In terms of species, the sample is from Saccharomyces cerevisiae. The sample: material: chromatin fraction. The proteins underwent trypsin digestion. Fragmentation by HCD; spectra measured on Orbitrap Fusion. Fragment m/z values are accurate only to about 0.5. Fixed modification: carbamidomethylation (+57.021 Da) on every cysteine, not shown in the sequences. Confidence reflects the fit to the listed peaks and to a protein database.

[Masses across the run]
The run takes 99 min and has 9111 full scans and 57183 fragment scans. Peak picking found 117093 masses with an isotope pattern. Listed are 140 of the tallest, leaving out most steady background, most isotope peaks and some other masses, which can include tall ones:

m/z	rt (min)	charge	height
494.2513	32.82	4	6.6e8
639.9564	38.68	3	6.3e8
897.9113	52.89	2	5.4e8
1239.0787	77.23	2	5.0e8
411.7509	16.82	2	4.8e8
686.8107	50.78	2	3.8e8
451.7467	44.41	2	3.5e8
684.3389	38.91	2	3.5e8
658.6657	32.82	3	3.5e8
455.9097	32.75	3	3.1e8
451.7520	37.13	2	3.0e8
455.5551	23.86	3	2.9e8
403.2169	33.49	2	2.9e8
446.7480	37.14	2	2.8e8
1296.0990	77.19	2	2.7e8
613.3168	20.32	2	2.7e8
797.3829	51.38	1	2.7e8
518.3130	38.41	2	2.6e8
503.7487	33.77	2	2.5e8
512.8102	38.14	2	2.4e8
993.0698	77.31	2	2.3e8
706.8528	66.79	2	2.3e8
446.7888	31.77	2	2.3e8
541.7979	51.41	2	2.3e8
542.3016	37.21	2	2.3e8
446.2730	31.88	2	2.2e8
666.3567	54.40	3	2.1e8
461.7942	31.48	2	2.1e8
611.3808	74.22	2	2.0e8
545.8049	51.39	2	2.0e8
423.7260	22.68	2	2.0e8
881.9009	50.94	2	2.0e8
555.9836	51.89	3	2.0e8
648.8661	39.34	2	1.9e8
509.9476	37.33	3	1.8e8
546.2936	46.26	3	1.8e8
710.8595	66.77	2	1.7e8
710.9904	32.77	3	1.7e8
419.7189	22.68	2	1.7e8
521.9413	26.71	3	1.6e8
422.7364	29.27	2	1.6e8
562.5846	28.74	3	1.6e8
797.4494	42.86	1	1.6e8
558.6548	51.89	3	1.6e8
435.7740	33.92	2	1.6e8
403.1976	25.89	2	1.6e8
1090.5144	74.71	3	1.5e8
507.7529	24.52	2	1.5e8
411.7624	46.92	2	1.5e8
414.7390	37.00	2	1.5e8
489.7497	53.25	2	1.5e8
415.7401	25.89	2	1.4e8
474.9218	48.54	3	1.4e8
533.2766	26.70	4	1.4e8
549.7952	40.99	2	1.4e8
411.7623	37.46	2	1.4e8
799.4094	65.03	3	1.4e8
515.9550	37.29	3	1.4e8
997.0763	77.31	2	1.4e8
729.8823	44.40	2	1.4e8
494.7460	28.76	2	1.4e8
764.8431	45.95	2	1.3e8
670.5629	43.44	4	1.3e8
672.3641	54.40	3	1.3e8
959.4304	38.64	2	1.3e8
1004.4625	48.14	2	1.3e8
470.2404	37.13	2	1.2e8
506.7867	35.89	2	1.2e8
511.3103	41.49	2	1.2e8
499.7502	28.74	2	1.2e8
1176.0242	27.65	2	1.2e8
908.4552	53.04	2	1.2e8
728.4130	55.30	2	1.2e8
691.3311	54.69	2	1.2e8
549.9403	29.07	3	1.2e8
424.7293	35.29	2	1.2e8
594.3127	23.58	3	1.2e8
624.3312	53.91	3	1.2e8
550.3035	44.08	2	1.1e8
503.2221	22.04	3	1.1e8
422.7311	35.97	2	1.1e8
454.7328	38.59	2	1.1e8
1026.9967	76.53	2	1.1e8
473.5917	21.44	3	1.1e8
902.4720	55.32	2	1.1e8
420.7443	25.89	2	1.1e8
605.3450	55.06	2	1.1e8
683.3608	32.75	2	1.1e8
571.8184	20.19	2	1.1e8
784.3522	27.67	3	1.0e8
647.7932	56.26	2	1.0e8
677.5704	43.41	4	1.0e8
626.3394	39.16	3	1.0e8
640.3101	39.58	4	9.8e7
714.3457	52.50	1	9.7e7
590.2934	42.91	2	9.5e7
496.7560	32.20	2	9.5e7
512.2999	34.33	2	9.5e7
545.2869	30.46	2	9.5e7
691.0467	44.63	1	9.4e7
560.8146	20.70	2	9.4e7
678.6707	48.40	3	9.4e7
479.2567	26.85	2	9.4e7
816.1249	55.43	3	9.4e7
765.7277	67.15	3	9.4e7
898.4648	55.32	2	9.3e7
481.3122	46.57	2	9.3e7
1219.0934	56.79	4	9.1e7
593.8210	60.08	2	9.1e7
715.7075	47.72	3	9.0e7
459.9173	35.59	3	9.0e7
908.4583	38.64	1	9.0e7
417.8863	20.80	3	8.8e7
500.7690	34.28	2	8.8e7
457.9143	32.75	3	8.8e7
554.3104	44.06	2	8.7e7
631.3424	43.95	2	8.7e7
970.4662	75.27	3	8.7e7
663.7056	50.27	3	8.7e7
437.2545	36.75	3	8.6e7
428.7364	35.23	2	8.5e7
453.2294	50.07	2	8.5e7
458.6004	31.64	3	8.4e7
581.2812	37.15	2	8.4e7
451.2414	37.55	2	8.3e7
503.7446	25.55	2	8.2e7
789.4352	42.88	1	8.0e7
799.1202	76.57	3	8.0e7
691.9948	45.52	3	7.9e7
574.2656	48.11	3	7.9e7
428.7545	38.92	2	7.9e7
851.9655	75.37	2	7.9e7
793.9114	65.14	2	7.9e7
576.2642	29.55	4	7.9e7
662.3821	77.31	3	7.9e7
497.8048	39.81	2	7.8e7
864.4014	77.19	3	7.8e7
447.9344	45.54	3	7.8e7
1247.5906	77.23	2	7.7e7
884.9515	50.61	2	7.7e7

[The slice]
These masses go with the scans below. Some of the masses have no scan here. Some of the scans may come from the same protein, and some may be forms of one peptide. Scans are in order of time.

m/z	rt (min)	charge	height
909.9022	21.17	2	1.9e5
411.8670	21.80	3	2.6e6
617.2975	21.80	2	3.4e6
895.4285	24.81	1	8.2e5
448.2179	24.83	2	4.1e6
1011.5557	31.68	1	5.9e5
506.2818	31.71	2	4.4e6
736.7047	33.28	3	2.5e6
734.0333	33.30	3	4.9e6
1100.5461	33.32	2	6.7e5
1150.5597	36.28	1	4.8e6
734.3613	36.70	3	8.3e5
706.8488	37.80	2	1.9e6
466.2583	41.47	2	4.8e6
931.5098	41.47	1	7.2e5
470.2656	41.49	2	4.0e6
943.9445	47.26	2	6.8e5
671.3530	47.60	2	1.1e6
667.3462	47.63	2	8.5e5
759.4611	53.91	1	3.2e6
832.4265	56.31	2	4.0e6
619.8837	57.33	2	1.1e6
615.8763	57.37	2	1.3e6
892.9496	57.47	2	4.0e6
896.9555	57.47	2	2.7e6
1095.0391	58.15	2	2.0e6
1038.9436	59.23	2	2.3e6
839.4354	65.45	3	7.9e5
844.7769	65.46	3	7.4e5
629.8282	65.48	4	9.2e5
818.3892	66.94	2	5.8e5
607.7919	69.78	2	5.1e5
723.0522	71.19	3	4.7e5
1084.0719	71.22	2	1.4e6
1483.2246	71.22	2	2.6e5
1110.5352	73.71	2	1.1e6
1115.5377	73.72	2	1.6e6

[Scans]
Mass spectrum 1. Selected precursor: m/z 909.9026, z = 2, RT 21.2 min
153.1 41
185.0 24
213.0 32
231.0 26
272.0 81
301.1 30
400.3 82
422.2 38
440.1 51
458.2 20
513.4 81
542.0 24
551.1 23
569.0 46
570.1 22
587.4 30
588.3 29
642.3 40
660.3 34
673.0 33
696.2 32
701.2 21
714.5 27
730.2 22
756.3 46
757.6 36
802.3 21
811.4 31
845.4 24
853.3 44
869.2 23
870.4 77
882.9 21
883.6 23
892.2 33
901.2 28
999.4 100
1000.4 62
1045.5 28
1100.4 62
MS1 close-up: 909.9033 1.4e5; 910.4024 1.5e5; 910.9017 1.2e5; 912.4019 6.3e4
Matched peaks:
* 185.0 = y1+ +R(+10.01)
* 272.0 = y2+ +S
* 400.3 = y3+ +Q
* 513.4 = y4+ +L
* 642.3 = y5+ +E
* 756.3 = y6+ +N
* 870.4 = y7+ +N
* 999.4 = y8+ +E
* 1100.4 = y9+ +T
* 551.1 = y9++
* 845.4 = y15++
* 231.0 = b2+ +ET
* 213.0 = b2-H2O+
* 458.2 = b5-H2O+
* 701.2 = b7-H2O+
* 802.3 = b8-H2O+
* 1045.5 = b10-H2O+
* 1000.4 = y8+ 13C
Match: ETGSTENTENNELQSR(+10.01)
Est. probability: 99%

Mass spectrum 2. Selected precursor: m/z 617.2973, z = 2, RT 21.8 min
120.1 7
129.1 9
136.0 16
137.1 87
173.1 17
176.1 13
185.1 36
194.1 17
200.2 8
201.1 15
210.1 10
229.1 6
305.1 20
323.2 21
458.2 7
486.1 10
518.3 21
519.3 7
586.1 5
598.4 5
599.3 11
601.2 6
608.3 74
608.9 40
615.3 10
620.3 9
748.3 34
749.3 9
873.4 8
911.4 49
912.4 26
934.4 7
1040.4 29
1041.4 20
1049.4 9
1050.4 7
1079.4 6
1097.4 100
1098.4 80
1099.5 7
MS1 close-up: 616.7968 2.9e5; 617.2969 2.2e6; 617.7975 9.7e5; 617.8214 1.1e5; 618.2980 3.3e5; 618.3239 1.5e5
Matched peaks:
* 185.1 = y1+ +R(+10.01)
* 518.3 = y4+ +GFE
* 748.3 = y6+ +ET
* 911.4 = y7+ +Y
* 1040.4 = y8+ +E
* 1097.4 = y9+ +G
* 194.1 = b2+ +K(+8.01)G
* 323.2 = b3+ +E
* 486.1 = b4+ +Y
* 615.3 = b5+ +E
* 1049.4 = b9+
* 601.2 = y5-H2O+
* 1079.4 = y9-H2O+
* 176.1 = b2-H2O+
* 305.1 = b3-H2O+
* 598.4 = b5-NH3+
* 458.2 = a4+
* 608.3 = precursor-H2O++
* 120.1 = immonium F
* 136.0 = immonium Y
* 519.3 = y4+ 13C
* 749.3 = y6+ 13C
* 912.4 = y7+ 13C
* 1041.4 = y8+ 13C
* 1050.4 = b9+ 13C
* 1098.4 = y9+ 13C
Match: K(+8.01)GEYETGFER(+10.01)
Est. probability: 99%

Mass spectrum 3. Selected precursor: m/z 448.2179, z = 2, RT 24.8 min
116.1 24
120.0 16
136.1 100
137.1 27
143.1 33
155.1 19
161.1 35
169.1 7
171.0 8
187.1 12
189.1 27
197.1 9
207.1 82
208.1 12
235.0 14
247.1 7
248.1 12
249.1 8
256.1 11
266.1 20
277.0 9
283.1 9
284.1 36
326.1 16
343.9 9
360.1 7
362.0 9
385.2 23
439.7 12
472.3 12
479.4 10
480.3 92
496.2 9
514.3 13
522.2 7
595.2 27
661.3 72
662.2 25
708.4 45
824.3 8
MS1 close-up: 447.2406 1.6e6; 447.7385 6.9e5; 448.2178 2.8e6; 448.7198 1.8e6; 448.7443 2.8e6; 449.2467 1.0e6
Matched peaks:
* 155.1 = y1+ +K(+8.01)
* 284.1 = y2+ +E
* 385.2 = y3+ +T
* 514.3 = y4+ +E
* 661.3 = y5+ +F
* 824.3 = y6+ +Y
* 235.0 = b2+ +AY
* 266.1 = y2-H2O+
* 496.2 = y4-H2O+
* 207.1 = a2+
* 120.0 = immonium F
* 136.1 = immonium Y
* 662.2 = y5+ 13C
Match: AYFETEK(+8.01)
Est. probability: 99%

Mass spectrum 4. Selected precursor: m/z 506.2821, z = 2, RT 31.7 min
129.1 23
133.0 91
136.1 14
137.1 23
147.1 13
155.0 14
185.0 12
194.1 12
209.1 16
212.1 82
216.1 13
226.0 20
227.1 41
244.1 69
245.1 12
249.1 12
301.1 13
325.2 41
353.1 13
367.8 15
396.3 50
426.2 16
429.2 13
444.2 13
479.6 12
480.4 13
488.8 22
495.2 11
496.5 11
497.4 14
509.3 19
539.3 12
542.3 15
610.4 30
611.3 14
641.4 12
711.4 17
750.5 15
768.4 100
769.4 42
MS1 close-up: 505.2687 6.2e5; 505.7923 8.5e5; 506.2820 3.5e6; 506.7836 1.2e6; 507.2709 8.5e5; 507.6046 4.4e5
Matched peaks:
* 155.0 = y1+ +K(+8.01)
* 212.1 = y2+ +G
* 325.2 = y3+ +I
* 396.3 = y4+ +A
* 509.3 = y5+ +I
* 610.4 = y6+ +T
* 711.4 = y7+ +T
* 768.4 = y8+ +G
* 244.1 = b2+ +DQ
* 301.1 = b3+ +G
* 137.1 = y1-H2O+
* 194.1 = y2-H2O+
* 750.5 = y8-H2O+
* 226.0 = b2-H2O+
* 227.1 = b2-NH3+
* 216.1 = a2+
* 497.4 = precursor-H2O++
* 611.3 = y6+ 13C
* 769.4 = y8+ 13C
Match: DQGTTIAIGK(+8.01)
Est. probability: 99%

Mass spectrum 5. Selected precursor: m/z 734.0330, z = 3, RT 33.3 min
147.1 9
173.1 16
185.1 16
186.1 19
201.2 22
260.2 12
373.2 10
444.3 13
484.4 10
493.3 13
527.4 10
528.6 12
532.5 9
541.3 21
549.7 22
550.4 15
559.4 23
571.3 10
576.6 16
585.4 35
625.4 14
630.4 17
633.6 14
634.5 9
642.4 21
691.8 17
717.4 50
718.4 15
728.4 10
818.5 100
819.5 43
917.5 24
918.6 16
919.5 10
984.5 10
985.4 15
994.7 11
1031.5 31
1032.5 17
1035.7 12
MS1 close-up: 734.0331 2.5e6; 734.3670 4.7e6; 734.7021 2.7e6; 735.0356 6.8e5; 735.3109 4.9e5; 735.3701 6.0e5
Matched peaks:
* 147.1 = y1+ +K
* 260.2 = y2+ +I
* 373.2 = y3+ +L
* 444.3 = y4+ +A
* 559.4 = y5+ +D
* 630.4 = y6+ +A
* 717.4 = y7+ +S
* 818.5 = y8+ +T
* 917.5 = y9+ +V
* 1031.5 = y10+ +N
* 201.2 = b2+ +IS
* 984.5 = b9+
* 549.7 = b10++ +N
* 585.4 = b11++ +A
* 642.4 = b12++ +N
* 691.8 = b13++ +V
* 173.1 = a2+
* 728.4 = precursor-H2O+++
* 718.4 = y7+ 13C
* 819.5 = y8+ 13C
* 918.6 = y9+ 13C
* 1032.5 = y10+ 13C
Match: ISESTHNTNNANVTSADALIK
Est. probability: 99%

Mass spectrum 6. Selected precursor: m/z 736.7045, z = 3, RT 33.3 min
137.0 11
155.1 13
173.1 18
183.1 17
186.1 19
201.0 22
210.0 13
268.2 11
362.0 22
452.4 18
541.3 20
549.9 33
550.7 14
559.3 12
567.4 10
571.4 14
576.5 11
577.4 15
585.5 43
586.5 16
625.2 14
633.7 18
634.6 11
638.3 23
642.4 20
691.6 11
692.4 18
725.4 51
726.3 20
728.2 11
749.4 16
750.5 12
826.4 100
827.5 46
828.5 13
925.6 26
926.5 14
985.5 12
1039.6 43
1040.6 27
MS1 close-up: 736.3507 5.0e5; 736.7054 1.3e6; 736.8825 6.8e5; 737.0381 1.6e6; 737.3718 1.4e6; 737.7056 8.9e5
Against scan 5, this peptide measures about 8.01 Da heavier. Recurring here: that scan's b2+, b10++, b11++ and b12++. Shifted by that mass: scan 5's y1+ to 155.1, y2+ to 268.2, y4+ to 452.4, y5+ to 567.4, y6+ to 638.3.
Matched peaks:
* 155.1 = y1+ +K(+8.01)
* 268.2 = y2+ +I
* 452.4 = y4+ +AL
* 567.4 = y5+ +D
* 638.3 = y6+ +A
* 725.4 = y7+ +S
* 826.4 = y8+ +T
* 925.6 = y9+ +V
* 1039.6 = y10+ +N
* 201.0 = b2+ +IS
* 549.9 = b10++
* 585.5 = b11++ +A
* 642.4 = b12++ +N
* 137.0 = y1-H2O+
* 183.1 = b2-H2O+
* 576.5 = b11-H2O++
* 173.1 = a2+
* 726.3 = y7+ 13C
* 827.5 = y8+ 13C
* 926.5 = y9+ 13C
* 1040.6 = y10+ 13C
Match: ISESTHNTNNANVTSADALIK(+8.01)
Est. probability: 99%

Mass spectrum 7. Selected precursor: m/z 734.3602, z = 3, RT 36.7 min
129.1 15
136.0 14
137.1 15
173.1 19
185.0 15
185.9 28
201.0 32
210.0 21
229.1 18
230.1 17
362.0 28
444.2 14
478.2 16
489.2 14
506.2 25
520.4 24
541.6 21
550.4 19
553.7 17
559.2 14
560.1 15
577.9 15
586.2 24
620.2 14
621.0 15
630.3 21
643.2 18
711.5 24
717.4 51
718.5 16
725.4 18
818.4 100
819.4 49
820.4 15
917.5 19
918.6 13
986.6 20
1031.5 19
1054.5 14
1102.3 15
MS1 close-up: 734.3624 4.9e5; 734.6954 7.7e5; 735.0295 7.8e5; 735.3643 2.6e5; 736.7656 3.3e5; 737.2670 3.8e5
Matched peaks:
* 444.2 = y4+
* 559.2 = y5+ +D
* 630.3 = y6+ +A
* 717.4 = y7+ +S
* 818.4 = y8+ +T
* 917.5 = y9+ +V
* 1031.5 = y10+ +N
* 201.0 = b2+ +IS
* 550.4 = b10++
* 586.2 = b11++ +A
* 643.2 = b12++ +N
* 129.1 = y1-H2O+
* 173.1 = a2+
* 718.5 = y7+ 13C
* 819.4 = y8+ 13C
* 918.6 = y9+ 13C
Match: ISESTHN(+0.98)TNNANVTSADALIK
Est. probability: 30%
Alternatives: ISESTHNTN(+0.98)NANVTSADALIK 25%; ISESTHNTNN(+0.98)ANVTSADALIK 25%
The fragments leave the site open.

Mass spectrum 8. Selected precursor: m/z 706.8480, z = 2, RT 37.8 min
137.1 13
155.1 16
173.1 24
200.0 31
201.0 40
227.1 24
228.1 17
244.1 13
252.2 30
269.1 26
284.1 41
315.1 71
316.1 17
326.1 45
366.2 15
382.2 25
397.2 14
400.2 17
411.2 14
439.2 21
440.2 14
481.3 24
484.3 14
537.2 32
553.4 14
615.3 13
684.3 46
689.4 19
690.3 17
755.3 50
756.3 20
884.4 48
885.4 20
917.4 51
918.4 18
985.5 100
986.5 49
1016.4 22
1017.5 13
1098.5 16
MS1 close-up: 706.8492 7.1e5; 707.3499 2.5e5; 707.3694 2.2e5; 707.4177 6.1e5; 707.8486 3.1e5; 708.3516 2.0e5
Matched peaks:
* 155.1 = y1+ +K(+8.01)
* 252.2 = y2+ +P
* 366.2 = y3+ +N
* 537.2 = y5+ +GN
* 684.3 = y6+ +F
* 755.3 = y7+ +A
* 884.4 = y8+ +E
* 985.5 = y9+ +T
* 1098.5 = y10+ +L
* 201.0 = b2+ +AE
* 315.1 = b3+ +N
* 137.1 = y1-H2O+
* 484.3 = y9-H2O++
* 411.2 = b4-NH3+
* 173.1 = a2+
* 400.2 = a4+
* 756.3 = y7+ 13C
* 885.4 = y8+ 13C
* 986.5 = y9+ 13C
Match: AENLTEAFGNNPK(+8.01)
Est. probability: 99%

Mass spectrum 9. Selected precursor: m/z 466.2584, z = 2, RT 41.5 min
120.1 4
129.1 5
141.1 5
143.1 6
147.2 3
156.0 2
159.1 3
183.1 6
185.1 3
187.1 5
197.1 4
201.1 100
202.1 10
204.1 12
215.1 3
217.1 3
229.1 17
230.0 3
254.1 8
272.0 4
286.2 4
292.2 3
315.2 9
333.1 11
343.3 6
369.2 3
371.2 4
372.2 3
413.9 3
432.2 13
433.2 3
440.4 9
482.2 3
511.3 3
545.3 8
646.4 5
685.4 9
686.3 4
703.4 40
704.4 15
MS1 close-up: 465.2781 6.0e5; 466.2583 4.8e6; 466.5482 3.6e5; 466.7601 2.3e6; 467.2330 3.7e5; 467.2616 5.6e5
Matched peaks:
* 147.2 = y1+ +K
* 204.1 = y2+ +G
* 333.1 = y3+ +E
* 432.2 = y4+ +V
* 545.3 = y5+ +I
* 646.4 = y6+ +T
* 703.4 = y7+ +G
* 229.1 = b2+ +DL
* 286.2 = b3+ +G
* 129.1 = y1-H2O+
* 187.1 = y2-NH3+
* 315.2 = y3-H2O+
* 685.4 = y7-H2O+
* 369.2 = b4-H2O+
* 482.2 = b5-H2O+
* 201.1 = a2+
* 433.2 = y4+ 13C
* 704.4 = y7+ 13C
Match: DLGTIVEGK
Est. probability: 99%

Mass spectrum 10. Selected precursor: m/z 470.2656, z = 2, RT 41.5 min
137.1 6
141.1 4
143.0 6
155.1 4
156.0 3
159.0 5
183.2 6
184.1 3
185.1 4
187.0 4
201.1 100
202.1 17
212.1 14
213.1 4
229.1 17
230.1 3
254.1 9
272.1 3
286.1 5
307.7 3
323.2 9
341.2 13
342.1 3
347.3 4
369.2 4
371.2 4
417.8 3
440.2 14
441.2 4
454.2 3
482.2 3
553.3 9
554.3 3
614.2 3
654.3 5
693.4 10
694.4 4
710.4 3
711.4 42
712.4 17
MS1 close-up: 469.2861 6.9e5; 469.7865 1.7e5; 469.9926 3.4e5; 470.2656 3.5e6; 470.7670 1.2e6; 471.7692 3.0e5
Relative to scan 9, the neutral mass is about 8.01 Da heavier. Shared peaks include that scan's b2+ and b3+. Moved by the same mass: that scan's y1+ to 155.1, y2+ to 212.1, y3+ to 341.2, y4+ to 440.2, y5+ to 553.3.
Matched peaks:
* 155.1 = y1+ +K(+8.01)
* 212.1 = y2+ +G
* 341.2 = y3+ +E
* 440.2 = y4+ +V
* 553.3 = y5+ +I
* 654.3 = y6+ +T
* 711.4 = y7+ +G
* 229.1 = b2+ +DL
* 286.1 = b3+ +G
* 137.1 = y1-H2O+
* 323.2 = y3-H2O+
* 693.4 = y7-H2O+
* 369.2 = b4-H2O+
* 482.2 = b5-H2O+
* 710.4 = b7-H2O+
* 201.1 = a2+
* 441.2 = y4+ 13C
* 554.3 = y5+ 13C
* 712.4 = y7+ 13C
Match: DLGTIVEGK(+8.01)
Est. probability: 99%

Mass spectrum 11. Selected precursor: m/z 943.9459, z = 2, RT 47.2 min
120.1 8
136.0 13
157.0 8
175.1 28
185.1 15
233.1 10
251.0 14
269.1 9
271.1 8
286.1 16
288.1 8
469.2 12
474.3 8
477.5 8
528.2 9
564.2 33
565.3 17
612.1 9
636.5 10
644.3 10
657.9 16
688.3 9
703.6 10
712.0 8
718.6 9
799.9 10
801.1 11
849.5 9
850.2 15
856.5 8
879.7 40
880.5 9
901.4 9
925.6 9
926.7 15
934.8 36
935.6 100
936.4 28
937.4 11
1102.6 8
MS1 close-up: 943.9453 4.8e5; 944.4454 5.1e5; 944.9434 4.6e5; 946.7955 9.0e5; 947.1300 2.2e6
Matched peaks:
* 175.1 = y1+ +R
* 288.1 = y2+ +L
* 636.5 = y5+ +SNF
* 849.5 = y7+ +NV
* 936.4 = y8+ +S
* 469.2 = y8++
* 879.7 = y14++
* 286.1 = b2+ +ER
* 564.2 = b4+ +YD
* 157.0 = y1-H2O+
* 271.1 = y2-NH3+
* 269.1 = b2-NH3+
* 934.8 = precursor-H2O++
* 120.1 = immonium F
* 136.0 = immonium Y
* 565.3 = b4+ 13C
* 937.4 = y8+ 13C
Match: ERYDQCVSNVSNFLR
Est. probability: 99%

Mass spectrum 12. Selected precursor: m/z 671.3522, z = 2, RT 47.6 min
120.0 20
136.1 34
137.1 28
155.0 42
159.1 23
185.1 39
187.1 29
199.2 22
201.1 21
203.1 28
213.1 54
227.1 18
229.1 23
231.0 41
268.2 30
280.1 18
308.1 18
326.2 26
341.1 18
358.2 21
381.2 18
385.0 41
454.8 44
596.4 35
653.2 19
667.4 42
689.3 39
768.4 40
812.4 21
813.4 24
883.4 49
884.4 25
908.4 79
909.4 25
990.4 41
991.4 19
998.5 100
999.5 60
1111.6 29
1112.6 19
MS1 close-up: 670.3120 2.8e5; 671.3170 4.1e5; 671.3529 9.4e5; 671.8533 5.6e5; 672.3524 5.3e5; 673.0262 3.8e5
Matched peaks:
* 155.0 = y1+ +K(+8.01)
* 268.2 = y2+ +L
* 381.2 = y3+ +I
* 596.4 = y5+ +SQ
* 667.4 = y6+ +A
* 768.4 = y7+ +T
* 385.0 = y7++
* 883.4 = y8+ +D
* 998.5 = y9+ +D
* 1111.6 = y10+ +I
* 231.0 = b2+ +ET
* 213.1 = b2-H2O+
* 326.2 = b3-H2O+
* 203.1 = a2+
* 884.4 = y8+ 13C
* 999.5 = y9+ 13C
* 1112.6 = y10+ 13C
Match: ETIDDTASQILK(+8.01)
Est. probability: 99%

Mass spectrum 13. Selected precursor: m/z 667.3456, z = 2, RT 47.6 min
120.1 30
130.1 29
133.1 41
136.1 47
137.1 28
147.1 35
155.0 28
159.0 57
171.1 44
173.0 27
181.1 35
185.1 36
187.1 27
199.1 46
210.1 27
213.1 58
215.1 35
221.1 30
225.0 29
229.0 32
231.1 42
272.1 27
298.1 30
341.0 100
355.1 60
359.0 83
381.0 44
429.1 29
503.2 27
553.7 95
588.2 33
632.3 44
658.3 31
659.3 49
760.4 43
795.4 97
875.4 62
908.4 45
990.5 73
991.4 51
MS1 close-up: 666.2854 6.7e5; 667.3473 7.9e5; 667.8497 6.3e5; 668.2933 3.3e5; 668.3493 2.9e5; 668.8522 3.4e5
Compared with scan 12, this peptide measures about 8.01 Da lighter. Recurring here: scan 12's b2+. Shifted by that mass: that scan's y1+ to 147.1, y5+ to 588.2, y6+ to 659.3, y7+ to 760.4, y8+ to 875.4.
Matched peaks:
* 147.1 = y1+ +K
* 588.2 = y5+
* 659.3 = y6+ +A
* 760.4 = y7+ +T
* 875.4 = y8+ +D
* 990.5 = y9+ +D
* 231.1 = b2+ +ET
* 130.1 = y1-NH3+
* 429.1 = y8-H2O++
* 213.1 = b2-H2O+
* 658.3 = precursor-H2O++
* 991.4 = y9+ 13C
Match: ETIDDTASQILK
Est. probability: 99%

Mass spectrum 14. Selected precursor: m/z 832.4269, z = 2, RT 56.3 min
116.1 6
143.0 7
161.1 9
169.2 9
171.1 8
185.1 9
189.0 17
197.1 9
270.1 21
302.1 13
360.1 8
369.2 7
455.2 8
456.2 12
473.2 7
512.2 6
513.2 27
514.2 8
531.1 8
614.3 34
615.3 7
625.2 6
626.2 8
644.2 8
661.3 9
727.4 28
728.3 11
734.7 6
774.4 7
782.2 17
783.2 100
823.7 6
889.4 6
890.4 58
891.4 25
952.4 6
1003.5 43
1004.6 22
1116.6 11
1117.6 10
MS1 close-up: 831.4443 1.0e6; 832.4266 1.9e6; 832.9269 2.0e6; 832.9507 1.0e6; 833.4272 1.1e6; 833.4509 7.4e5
Matched peaks:
* 270.1 = y2+ +DK(+8.01)
* 369.2 = y3+ +V
* 456.2 = y4+ +S
* 513.2 = y5+ +G
* 614.3 = y6+ +T
* 727.4 = y7+ +L
* 890.4 = y8+ +Y
* 1003.5 = y9+ +L
* 1116.6 = y10+ +L
* 189.0 = b2+ +ST
* 661.3 = b7+
* 774.4 = b8+ +L
* 171.1 = b2-H2O+
* 302.1 = b3-H2O+
* 360.1 = b4-NH3+
* 531.1 = b6-NH3+
* 644.2 = b7-NH3+
* 161.1 = a2+
* 514.2 = y5+ 13C
* 615.3 = y6+ 13C
* 728.3 = y7+ 13C
* 891.4 = y8+ 13C
* 1004.6 = y9+ 13C
* 1117.6 = y10+ 13C
Match: STMGGNLLYLTGSVDK(+8.01)
Est. probability: 99%

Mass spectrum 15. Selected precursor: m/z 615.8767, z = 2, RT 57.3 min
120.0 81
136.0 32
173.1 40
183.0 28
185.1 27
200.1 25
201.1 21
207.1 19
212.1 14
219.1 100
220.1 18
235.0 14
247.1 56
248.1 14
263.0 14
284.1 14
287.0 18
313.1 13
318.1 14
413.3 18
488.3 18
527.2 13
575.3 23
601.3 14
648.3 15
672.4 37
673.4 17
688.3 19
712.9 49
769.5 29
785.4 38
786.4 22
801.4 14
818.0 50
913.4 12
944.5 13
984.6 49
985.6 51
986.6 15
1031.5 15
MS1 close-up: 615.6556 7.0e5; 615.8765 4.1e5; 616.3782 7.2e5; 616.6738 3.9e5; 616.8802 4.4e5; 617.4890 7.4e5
Matched peaks:
* 488.3 = y4+
* 601.3 = y5+ +I
* 672.4 = y6+ +A
* 785.4 = y7+ +I
* 913.4 = y8+ +Q
* 984.6 = y9+ +A
* 247.1 = b2+ +FV
* 318.1 = b3+ +A
* 219.1 = a2+
* 673.4 = y6+ 13C
* 786.4 = y7+ 13C
Match: FVAQIAIVELK
Est. probability: 99%

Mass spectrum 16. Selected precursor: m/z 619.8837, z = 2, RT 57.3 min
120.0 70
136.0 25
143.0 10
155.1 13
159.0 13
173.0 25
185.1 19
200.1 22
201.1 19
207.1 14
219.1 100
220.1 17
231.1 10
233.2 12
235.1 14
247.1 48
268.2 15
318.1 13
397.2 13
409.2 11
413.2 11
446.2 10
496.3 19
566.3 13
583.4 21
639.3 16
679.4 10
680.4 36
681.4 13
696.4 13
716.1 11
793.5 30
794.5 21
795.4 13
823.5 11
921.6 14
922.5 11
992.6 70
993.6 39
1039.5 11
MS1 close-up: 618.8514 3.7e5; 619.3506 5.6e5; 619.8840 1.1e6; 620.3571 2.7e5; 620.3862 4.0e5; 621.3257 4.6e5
Relative to scan 15, the neutral mass is about 8.01 Da heavier. Recurring here: that scan's b2+ and b3+. Moved by the same mass: scan 15's y4+ to 496.3, y6+ to 680.4, y7+ to 793.5, y8+ to 921.6, y9+ to 992.6.
Matched peaks:
* 155.1 = y1+ +K(+8.01)
* 268.2 = y2+ +L
* 397.2 = y3+ +E
* 496.3 = y4+ +V
* 680.4 = y6+ +AI
* 793.5 = y7+ +I
* 921.6 = y8+ +Q
* 992.6 = y9+ +A
* 247.1 = b2+ +FV
* 318.1 = b3+ +A
* 446.2 = b4+ +Q
* 219.1 = a2+
* 681.4 = y6+ 13C
* 993.6 = y9+ 13C
Match: FVAQIAIVELK(+8.01)
Est. probability: 99%

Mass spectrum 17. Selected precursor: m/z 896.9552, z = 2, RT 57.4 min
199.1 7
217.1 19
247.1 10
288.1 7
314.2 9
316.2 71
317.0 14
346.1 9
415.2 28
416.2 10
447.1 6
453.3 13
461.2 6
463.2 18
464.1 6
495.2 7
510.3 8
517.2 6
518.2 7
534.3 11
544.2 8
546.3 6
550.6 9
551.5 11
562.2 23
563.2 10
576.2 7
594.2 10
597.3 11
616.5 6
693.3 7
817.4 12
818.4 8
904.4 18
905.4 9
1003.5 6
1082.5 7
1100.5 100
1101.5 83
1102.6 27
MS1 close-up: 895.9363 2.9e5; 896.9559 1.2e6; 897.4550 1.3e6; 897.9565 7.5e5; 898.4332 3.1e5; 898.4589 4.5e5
Matched peaks:
* 453.3 = y4+
* 510.3 = y5+ +G
* 597.3 = y6+ +S
* 817.4 = y8+ +GY
* 904.4 = y9+ +S
* 1003.5 = y10+ +V
* 1100.5 = y11+ +P
* 550.6 = y11++
* 616.5 = y12++ +M
* 217.1 = b2+ +TD
* 316.2 = b3+ +V
* 415.2 = b4+ +V
* 562.2 = b5+ +F
* 693.3 = b6+ +M
* 1082.5 = y11-H2O+
* 199.1 = b2-H2O+
* 544.2 = b5-H2O+
* 288.1 = a3+
* 534.3 = a5+
* 416.2 = b4+ 13C
* 563.2 = b5+ 13C
* 818.4 = y8+ 13C
* 905.4 = y9+ 13C
* 1101.5 = y11+ 13C
Match: TDVVFMPVSGYSGANLK(+8.01)
Est. probability: 99%

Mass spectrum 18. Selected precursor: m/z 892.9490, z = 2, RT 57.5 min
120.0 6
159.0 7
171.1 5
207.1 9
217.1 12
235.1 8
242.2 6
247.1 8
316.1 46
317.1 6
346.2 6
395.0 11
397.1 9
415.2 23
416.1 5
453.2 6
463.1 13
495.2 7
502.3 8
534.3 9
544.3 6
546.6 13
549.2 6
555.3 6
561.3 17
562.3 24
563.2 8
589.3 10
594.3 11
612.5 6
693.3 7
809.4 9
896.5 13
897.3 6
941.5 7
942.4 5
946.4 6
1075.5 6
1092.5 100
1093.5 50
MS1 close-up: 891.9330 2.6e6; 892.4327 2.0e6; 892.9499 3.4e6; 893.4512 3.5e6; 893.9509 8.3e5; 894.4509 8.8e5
Compared with scan 17, this peptide measures about 8.01 Da lighter. Recurring here: that scan's b2+, b3+, b4+, b5+ and b6+. Moved by the same mass: that scan's y5+ to 502.3, y6+ to 589.3, y8+ to 809.4, y9+ to 896.5, y11+ to 1092.5.
Matched peaks:
* 502.3 = y5+
* 589.3 = y6+ +S
* 809.4 = y8+ +GY
* 896.5 = y9+ +S
* 1092.5 = y11+ +PV
* 546.6 = y11++
* 612.5 = y12++ +M
* 217.1 = b2+ +TD
* 316.1 = b3+ +V
* 415.2 = b4+ +V
* 562.3 = b5+ +F
* 693.3 = b6+ +M
* 242.2 = y2-H2O+
* 1075.5 = y11-NH3+
* 397.1 = b4-H2O+
* 544.3 = b5-H2O+
* 534.3 = a5+
* 120.0 = immonium F
* 416.1 = b4+ 13C
* 563.2 = b5+ 13C
* 897.3 = y9+ 13C
* 1093.5 = y11+ 13C
Match: TDVVFMPVSGYSGANLK
Est. probability: 99%

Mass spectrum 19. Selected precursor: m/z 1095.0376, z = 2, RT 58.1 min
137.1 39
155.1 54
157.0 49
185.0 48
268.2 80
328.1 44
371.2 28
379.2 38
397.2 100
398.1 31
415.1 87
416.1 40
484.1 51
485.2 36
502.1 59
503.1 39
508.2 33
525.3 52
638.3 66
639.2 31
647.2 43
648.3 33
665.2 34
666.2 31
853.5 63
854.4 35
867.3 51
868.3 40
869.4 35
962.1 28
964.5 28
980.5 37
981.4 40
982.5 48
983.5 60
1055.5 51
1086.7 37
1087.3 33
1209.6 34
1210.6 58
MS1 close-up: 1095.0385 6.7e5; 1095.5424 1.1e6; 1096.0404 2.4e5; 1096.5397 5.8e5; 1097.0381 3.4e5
Matched peaks:
* 155.1 = y1+ +K(+8.01)
* 268.2 = y2+ +I
* 397.2 = y3+ +E
* 525.3 = y4+ +Q
* 638.3 = y5+ +I
* 853.5 = y7+ +SQ
* 982.5 = y8+ +E
* 1209.6 = y11+ +GGL
* 185.0 = b2+ +SP
* 415.1 = b4+ +TE
* 502.1 = b5+ +S
* 665.2 = b6+ +Y
* 867.3 = b8+ +SD
* 980.5 = b9+ +I
* 137.1 = y1-H2O+
* 964.5 = y8-H2O+
* 484.1 = b5-H2O+
* 647.2 = b6-H2O+
* 157.0 = a2+
* 398.1 = y3+ 13C
* 639.2 = y5+ 13C
* 854.4 = y7+ 13C
Match: SPTESYSDIGGLESQIQEIK(+8.01)
Est. probability: 99%

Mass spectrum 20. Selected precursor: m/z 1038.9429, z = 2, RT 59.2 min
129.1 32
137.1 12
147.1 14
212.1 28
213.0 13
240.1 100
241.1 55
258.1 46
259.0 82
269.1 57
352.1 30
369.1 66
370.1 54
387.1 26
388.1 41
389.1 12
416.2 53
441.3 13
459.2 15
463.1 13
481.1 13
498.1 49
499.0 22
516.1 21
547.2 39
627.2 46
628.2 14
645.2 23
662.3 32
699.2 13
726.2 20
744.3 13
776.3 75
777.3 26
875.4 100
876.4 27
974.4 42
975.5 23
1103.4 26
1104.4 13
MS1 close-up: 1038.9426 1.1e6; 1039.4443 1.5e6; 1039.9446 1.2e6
Matched peaks:
* 212.1 = y2+ +GK(+8.01)
* 269.1 = y3+ +G
* 416.2 = y4+ +F
* 547.2 = y5+ +M
* 662.3 = y6+ +D
* 776.3 = y7+ +N
* 875.4 = y8+ +V
* 1103.4 = y10+ +EV
* 258.1 = b2+ +EQ
* 387.1 = b3+ +E
* 516.1 = b4+ +E
* 645.2 = b5+ +E
* 744.3 = b6+ +V
* 137.1 = y1-H2O+
* 240.1 = b2-H2O+
* 369.1 = b3-H2O+
* 498.1 = b4-H2O+
* 627.2 = b5-H2O+
* 726.2 = b6-H2O+
* 974.4 = y9+ or b8+
* 777.3 = y7+ 13C
* 876.4 = y8+ 13C
* 1104.4 = y10+ 13C
Match: EQEEEVDDEVVNDMFGGK(+8.01)
Est. probability: 99%

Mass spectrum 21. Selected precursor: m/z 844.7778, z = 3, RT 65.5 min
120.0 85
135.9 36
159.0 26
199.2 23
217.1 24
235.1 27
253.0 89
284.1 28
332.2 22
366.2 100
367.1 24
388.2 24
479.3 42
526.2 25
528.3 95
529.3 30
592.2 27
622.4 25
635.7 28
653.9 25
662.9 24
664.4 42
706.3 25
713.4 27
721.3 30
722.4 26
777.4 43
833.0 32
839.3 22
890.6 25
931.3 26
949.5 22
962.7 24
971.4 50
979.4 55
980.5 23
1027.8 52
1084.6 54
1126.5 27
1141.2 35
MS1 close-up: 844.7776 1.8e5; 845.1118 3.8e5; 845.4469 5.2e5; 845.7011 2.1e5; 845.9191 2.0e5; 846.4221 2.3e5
Matched peaks:
* 284.1 = y2+ +EK(+8.01)
* 528.3 = y4+ +PF
* 664.4 = y5+ +K(+8.01)
* 777.4 = y6+ +L
* 890.6 = y7+ +I
* 971.4 = y16++
* 1027.8 = y17++ +L
* 253.0 = b2+ +DH
* 366.2 = b3+ +L
* 479.3 = b4+ +L
* 592.2 = b5+ +L
* 721.3 = b6+ +E
* 979.4 = b8+ +EE
* 1126.5 = b9+ +F
* 833.0 = y14-H2O++
* 235.1 = b2-H2O+
* 120.0 = immonium F
* 367.1 = b3+ 13C
* 529.3 = y4+ 13C
* 980.5 = b8+ 13C
Match: DHLLLEEEFVSNSEILK(+8.01)PFEK(+8.01)
Est. probability: 99%

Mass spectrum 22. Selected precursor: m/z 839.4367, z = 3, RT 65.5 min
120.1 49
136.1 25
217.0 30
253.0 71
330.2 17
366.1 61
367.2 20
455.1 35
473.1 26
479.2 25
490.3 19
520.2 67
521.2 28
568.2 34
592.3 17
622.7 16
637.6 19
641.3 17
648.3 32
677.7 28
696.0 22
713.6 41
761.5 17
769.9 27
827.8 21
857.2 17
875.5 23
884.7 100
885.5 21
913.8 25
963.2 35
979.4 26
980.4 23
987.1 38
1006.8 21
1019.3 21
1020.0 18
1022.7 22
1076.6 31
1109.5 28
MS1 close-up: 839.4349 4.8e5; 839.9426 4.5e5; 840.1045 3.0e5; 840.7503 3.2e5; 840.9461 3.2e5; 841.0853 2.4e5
Against scan 21, the neutral mass is about 16.02 Da lighter. The peaks in common include that scan's b2+, b3+, b4+, b5+ and b8+. Shifted by that mass, divided by the ion's charge: scan 21's y5+ to 648.3, y6+ to 761.5, y16++ to 963.2, y17++ to 1019.3.
Matched peaks:
* 520.2 = y4+
* 648.3 = y5+ +K
* 761.5 = y6+ +L
* 696.0 = y12++
* 769.9 = y13++ +F
* 963.2 = y16++ +EEE
* 1019.3 = y17++ +L
* 253.0 = b2+ +DH
* 366.1 = b3+ +L
* 479.2 = b4+ +L
* 592.3 = b5+ +L
* 979.4 = b8+ +EEE
* 490.3 = b8++
* 713.6 = b12++
* 120.1 = immonium F
* 367.2 = b3+ 13C
* 521.2 = y4+ 13C
Match: DHLLLEEEFVSNSEILKPFEK
Est. probability: 99%

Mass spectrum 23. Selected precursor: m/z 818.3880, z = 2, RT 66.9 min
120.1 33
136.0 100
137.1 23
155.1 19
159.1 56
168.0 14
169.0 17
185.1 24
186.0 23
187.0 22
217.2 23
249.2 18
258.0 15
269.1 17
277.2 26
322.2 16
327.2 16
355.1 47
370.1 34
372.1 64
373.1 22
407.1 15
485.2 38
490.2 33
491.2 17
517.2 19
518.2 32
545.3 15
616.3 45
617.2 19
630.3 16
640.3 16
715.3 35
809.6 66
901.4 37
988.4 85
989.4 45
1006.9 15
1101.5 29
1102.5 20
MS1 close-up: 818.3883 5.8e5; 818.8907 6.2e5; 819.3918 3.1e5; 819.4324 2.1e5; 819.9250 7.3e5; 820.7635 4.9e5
Matched peaks:
* 155.1 = y1+ +K(+8.01)
* 269.1 = y2+ +N
* 370.1 = y3+ +T
* 485.2 = y4+ +D
* 616.3 = y5+ +M
* 715.3 = y6+ +V
* 901.4 = y7+ +W
* 988.4 = y8+ +S
* 1101.5 = y9+ +L
* 186.0 = b2+ +QG
* 372.1 = b3+ +W
* 168.0 = b2-H2O+
* 169.0 = b2-NH3+
* 355.1 = b3-NH3+
* 517.2 = b4-H2O+
* 518.2 = b4-NH3+
* 630.3 = b5-H2O+
* 809.6 = precursor-H2O++
* 136.0 = immonium Y
* 159.1 = immonium W
* 373.1 = b3+ 13C
* 617.2 = y5+ 13C
* 989.4 = y8+ 13C
* 1102.5 = y9+ 13C
Match: QGWYLSWVMDTNK(+8.01)
Est. probability: 99%

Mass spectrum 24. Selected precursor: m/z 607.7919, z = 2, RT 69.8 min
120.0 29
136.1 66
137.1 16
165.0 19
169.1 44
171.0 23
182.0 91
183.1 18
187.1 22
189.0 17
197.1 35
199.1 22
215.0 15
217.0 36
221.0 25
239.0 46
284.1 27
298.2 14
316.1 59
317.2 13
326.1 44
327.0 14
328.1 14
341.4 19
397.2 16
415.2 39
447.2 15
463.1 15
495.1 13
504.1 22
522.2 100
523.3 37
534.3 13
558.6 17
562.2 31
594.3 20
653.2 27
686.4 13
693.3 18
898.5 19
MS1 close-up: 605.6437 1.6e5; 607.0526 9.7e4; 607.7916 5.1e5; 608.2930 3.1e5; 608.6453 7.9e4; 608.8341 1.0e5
Relative to scan 18, the neutral mass is about 570.31 Da lighter. Recurring here: scan 18's b2+, b3+, b4+, b5+ and b6+. Shifted by that mass: that scan's y8+ to 239.0 (y2+ here), y9+ to 326.1 (y3+ here), y11+ to 522.2 (y5+ here).
Matched peaks:
* 182.0 = y1+ +Y
* 239.0 = y2+ +G
* 326.1 = y3+ +S
* 522.2 = y5+ +PV
* 653.2 = y6+ +M
* 217.0 = b2+ +TD
* 316.1 = b3+ +V
* 415.2 = b4+ +V
* 562.2 = b5+ +F
* 693.3 = b6+ +M
* 165.0 = y1-NH3+
* 221.0 = y2-H2O+
* 199.1 = b2-H2O+
* 298.2 = b3-H2O+
* 397.2 = b4-H2O+
* 189.0 = a2+
* 534.3 = a5+
* 120.0 = immonium F
* 136.1 = immonium Y
* 523.3 = y5+ 13C
Match: TDVVFMPVSGY
Est. probability: 99%

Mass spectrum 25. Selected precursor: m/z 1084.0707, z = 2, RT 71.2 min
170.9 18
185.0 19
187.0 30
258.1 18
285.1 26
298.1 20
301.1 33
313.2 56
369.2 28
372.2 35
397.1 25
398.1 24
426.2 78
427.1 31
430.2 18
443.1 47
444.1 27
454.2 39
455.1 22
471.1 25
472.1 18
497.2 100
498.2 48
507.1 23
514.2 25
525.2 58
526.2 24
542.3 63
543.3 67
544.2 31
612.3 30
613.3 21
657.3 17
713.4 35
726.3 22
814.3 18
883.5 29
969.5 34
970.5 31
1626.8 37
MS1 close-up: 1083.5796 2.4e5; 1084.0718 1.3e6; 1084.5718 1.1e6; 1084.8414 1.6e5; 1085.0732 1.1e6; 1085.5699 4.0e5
Matched peaks:
* 313.2 = y3+ +GTK(+8.01)
* 426.2 = y4+ +I
* 497.2 = y5+ +A
* 612.3 = y6+ +D
* 969.5 = y9+ +DEI
* 170.9 = b2+ +VA
* 471.1 = b5+ +GEN
* 542.3 = b6+ +A
* 726.3 = b8+ +PS
* 454.2 = b5-NH3+
* 525.2 = b6-NH3+
* 443.1 = a5+
* 514.2 = a6+
* 427.1 = y4+ 13C
* 526.2 = b6-NH3+ 13C
Match: VAGENAPSIVFIDEIDAIGTK(+8.01)
Est. probability: 99%

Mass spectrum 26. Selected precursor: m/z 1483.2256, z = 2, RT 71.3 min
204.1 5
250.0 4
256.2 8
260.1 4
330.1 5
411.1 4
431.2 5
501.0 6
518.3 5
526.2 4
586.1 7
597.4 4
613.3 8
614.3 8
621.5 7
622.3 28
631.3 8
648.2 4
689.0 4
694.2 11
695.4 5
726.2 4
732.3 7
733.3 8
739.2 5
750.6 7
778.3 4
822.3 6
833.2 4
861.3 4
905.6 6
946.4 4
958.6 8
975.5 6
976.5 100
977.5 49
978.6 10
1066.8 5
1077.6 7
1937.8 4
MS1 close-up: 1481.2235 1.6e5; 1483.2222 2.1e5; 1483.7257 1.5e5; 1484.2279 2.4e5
Matched peaks: no assignments
Match: unidentified

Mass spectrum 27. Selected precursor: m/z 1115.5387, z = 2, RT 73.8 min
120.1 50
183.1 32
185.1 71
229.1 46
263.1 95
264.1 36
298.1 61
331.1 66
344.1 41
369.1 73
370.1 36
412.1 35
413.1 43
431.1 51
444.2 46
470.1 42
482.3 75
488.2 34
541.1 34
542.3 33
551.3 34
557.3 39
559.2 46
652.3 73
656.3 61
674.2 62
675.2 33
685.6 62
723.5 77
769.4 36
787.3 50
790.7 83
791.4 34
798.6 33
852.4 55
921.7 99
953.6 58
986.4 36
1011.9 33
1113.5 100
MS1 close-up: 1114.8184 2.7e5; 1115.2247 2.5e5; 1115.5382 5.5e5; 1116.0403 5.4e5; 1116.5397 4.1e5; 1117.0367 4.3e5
Matched peaks:
* 185.1 = y1+ +R(+10.01)
* 298.1 = y2+ +L
* 369.1 = y3+ +A
* 482.3 = y4+ +L
* 652.3 = y6+ +GL
* 723.5 = y7+ +A
* 852.4 = y8+ +E
* 953.6 = y9+ +T
* 1113.5 = y10+ +C
* 557.3 = y10++
* 344.1 = b3+ +DDL
* 431.1 = b4+ +S
* 488.2 = b5+ +G
* 559.2 = b6+ +A
* 674.2 = b7+ +D
* 787.3 = b8+ +I
* 986.4 = b10+ +QA
* 413.1 = b4-H2O+
* 470.1 = b5-H2O+
* 541.1 = b6-H2O+
* 675.2 = b7+ 13C
Match: DDLSGADIQAMCTEAGLLALR(+10.01)
Est. probability: 99%

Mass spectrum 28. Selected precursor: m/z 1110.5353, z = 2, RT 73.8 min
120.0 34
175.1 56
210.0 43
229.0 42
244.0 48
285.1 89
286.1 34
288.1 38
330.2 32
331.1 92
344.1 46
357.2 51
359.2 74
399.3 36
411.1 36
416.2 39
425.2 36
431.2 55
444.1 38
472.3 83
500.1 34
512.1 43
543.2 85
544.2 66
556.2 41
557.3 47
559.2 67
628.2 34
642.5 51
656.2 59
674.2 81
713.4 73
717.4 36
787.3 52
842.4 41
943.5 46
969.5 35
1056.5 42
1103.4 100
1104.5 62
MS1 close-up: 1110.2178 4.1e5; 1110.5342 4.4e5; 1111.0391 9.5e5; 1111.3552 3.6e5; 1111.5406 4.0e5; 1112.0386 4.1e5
Against scan 27, this peptide measures about 10.01 Da lighter. The peaks in common include scan 27's b3+, b4+, b6+, b7+ and b8+. Moved by the same mass: scan 27's y1+ to 175.1, y2+ to 288.1, y3+ to 359.2, y4+ to 472.3, y6+ to 642.5.
Matched peaks:
* 175.1 = y1+ +R
* 288.1 = y2+ +L
* 359.2 = y3+ +A
* 472.3 = y4+ +L
* 642.5 = y6+ +GL
* 713.4 = y7+ +A
* 842.4 = y8+ +E
* 943.5 = y9+ +T
* 717.4 = y13++
* 344.1 = b3+ +DDL
* 431.2 = b4+ +S
* 559.2 = b6+ +GA
* 674.2 = b7+ +D
* 787.3 = b8+ +I
* 656.2 = b7-H2O+
Match: DDLSGADIQAMCTEAGLLALR
Est. probability: 99%

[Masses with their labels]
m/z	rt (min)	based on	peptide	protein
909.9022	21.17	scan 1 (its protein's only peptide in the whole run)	ETGSTENTENNELQSR(+10.01)	DOS2 (rests on one peptide)
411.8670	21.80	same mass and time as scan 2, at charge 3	K(+8.01)GEYETGFER(+10.01)	SUP35
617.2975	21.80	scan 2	K(+8.01)GEYETGFER(+10.01)	SUP35
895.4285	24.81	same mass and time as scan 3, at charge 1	AYFETEK(+8.01)	SUP35
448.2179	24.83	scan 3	AYFETEK(+8.01)	SUP35
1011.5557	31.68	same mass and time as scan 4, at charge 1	DQGTTIAIGK(+8.01)	SUP35
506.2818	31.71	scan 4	DQGTTIAIGK(+8.01)	SUP35
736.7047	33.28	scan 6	ISESTHNTNNANVTSADALIK(+8.01)	SUP35
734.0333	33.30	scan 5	ISESTHNTNNANVTSADALIK	SUP35
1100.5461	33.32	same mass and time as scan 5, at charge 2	ISESTHNTNNANVTSADALIK	SUP35
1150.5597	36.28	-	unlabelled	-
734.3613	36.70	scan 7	ISESTHN(+0.98)TNNANVTSADALIK (site uncertain)	SUP35
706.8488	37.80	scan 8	AENLTEAFGNNPK(+8.01)	GRE2
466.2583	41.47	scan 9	DLGTIVEGK	SUP35
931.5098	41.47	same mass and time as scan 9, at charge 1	DLGTIVEGK	SUP35
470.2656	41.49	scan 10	DLGTIVEGK(+8.01)	SUP35
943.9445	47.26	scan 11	ERYDQCVSNVSNFLR	SUP35
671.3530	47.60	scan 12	ETIDDTASQILK(+8.01)	GRE2
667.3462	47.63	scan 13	ETIDDTASQILK	GRE2
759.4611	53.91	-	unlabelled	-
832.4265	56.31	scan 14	STMGGNLLYLTGSVDK(+8.01)	SUP35
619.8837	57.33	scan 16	FVAQIAIVELK(+8.01)	SUP35
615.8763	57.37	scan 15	FVAQIAIVELK	SUP35
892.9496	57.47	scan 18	TDVVFMPVSGYSGANLK	SUP35
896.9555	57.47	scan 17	TDVVFMPVSGYSGANLK(+8.01)	SUP35
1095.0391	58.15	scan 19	SPTESYSDIGGLESQIQEIK(+8.01)	RPT2
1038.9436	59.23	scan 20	EQEEEVDDEVVNDMFGGK(+8.01)	SUP35
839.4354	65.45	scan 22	DHLLLEEEFVSNSEILKPFEK	RPT2
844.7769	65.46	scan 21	DHLLLEEEFVSNSEILK(+8.01)PFEK(+8.01)	RPT2
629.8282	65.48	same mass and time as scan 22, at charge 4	DHLLLEEEFVSNSEILKPFEK	RPT2
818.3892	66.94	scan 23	QGWYLSWVMDTNK(+8.01)	SUP35
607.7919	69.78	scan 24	TDVVFMPVSGY	SUP35
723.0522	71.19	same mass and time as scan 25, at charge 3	VAGENAPSIVFIDEIDAIGTK(+8.01)	RPT2
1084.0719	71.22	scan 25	VAGENAPSIVFIDEIDAIGTK(+8.01)	RPT2
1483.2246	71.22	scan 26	unlabelled	-
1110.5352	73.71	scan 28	DDLSGADIQAMCTEAGLLALR	RPT2
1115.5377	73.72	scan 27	DDLSGADIQAMCTEAGLLALR(+10.01)	RPT2

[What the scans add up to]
- Scans 2, 3, 4, 5, 6, 7, 9, 10, 11, 14, 15, 16, 17, 18, 20, 23 and 24: 12 peptides of Eukaryotic peptide chain release factor GTP-binding subunit (SUP35, P05453). These scans cover residues 220-258, 274-289, 305-317, 331-337, 373-382, 418-432, 440-456, 500-508, 582-592 and 670-679 of its 685 residues.
- Scans 8, 12 and 13: 2 peptides of NADPH-dependent methylglyoxal reductase GRE2 (GRE2, Q12068). These scans cover residues 37-49 and 326-337 of its 342 residues.
- Scans 19, 21, 22, 25, 27 and 28: 4 peptides of 26S proteasome regulatory subunit 4 homolog (RPT2, P40327). These scans cover residues 67-87, 176-195, 270-290 and 385-405 of its 437 residues.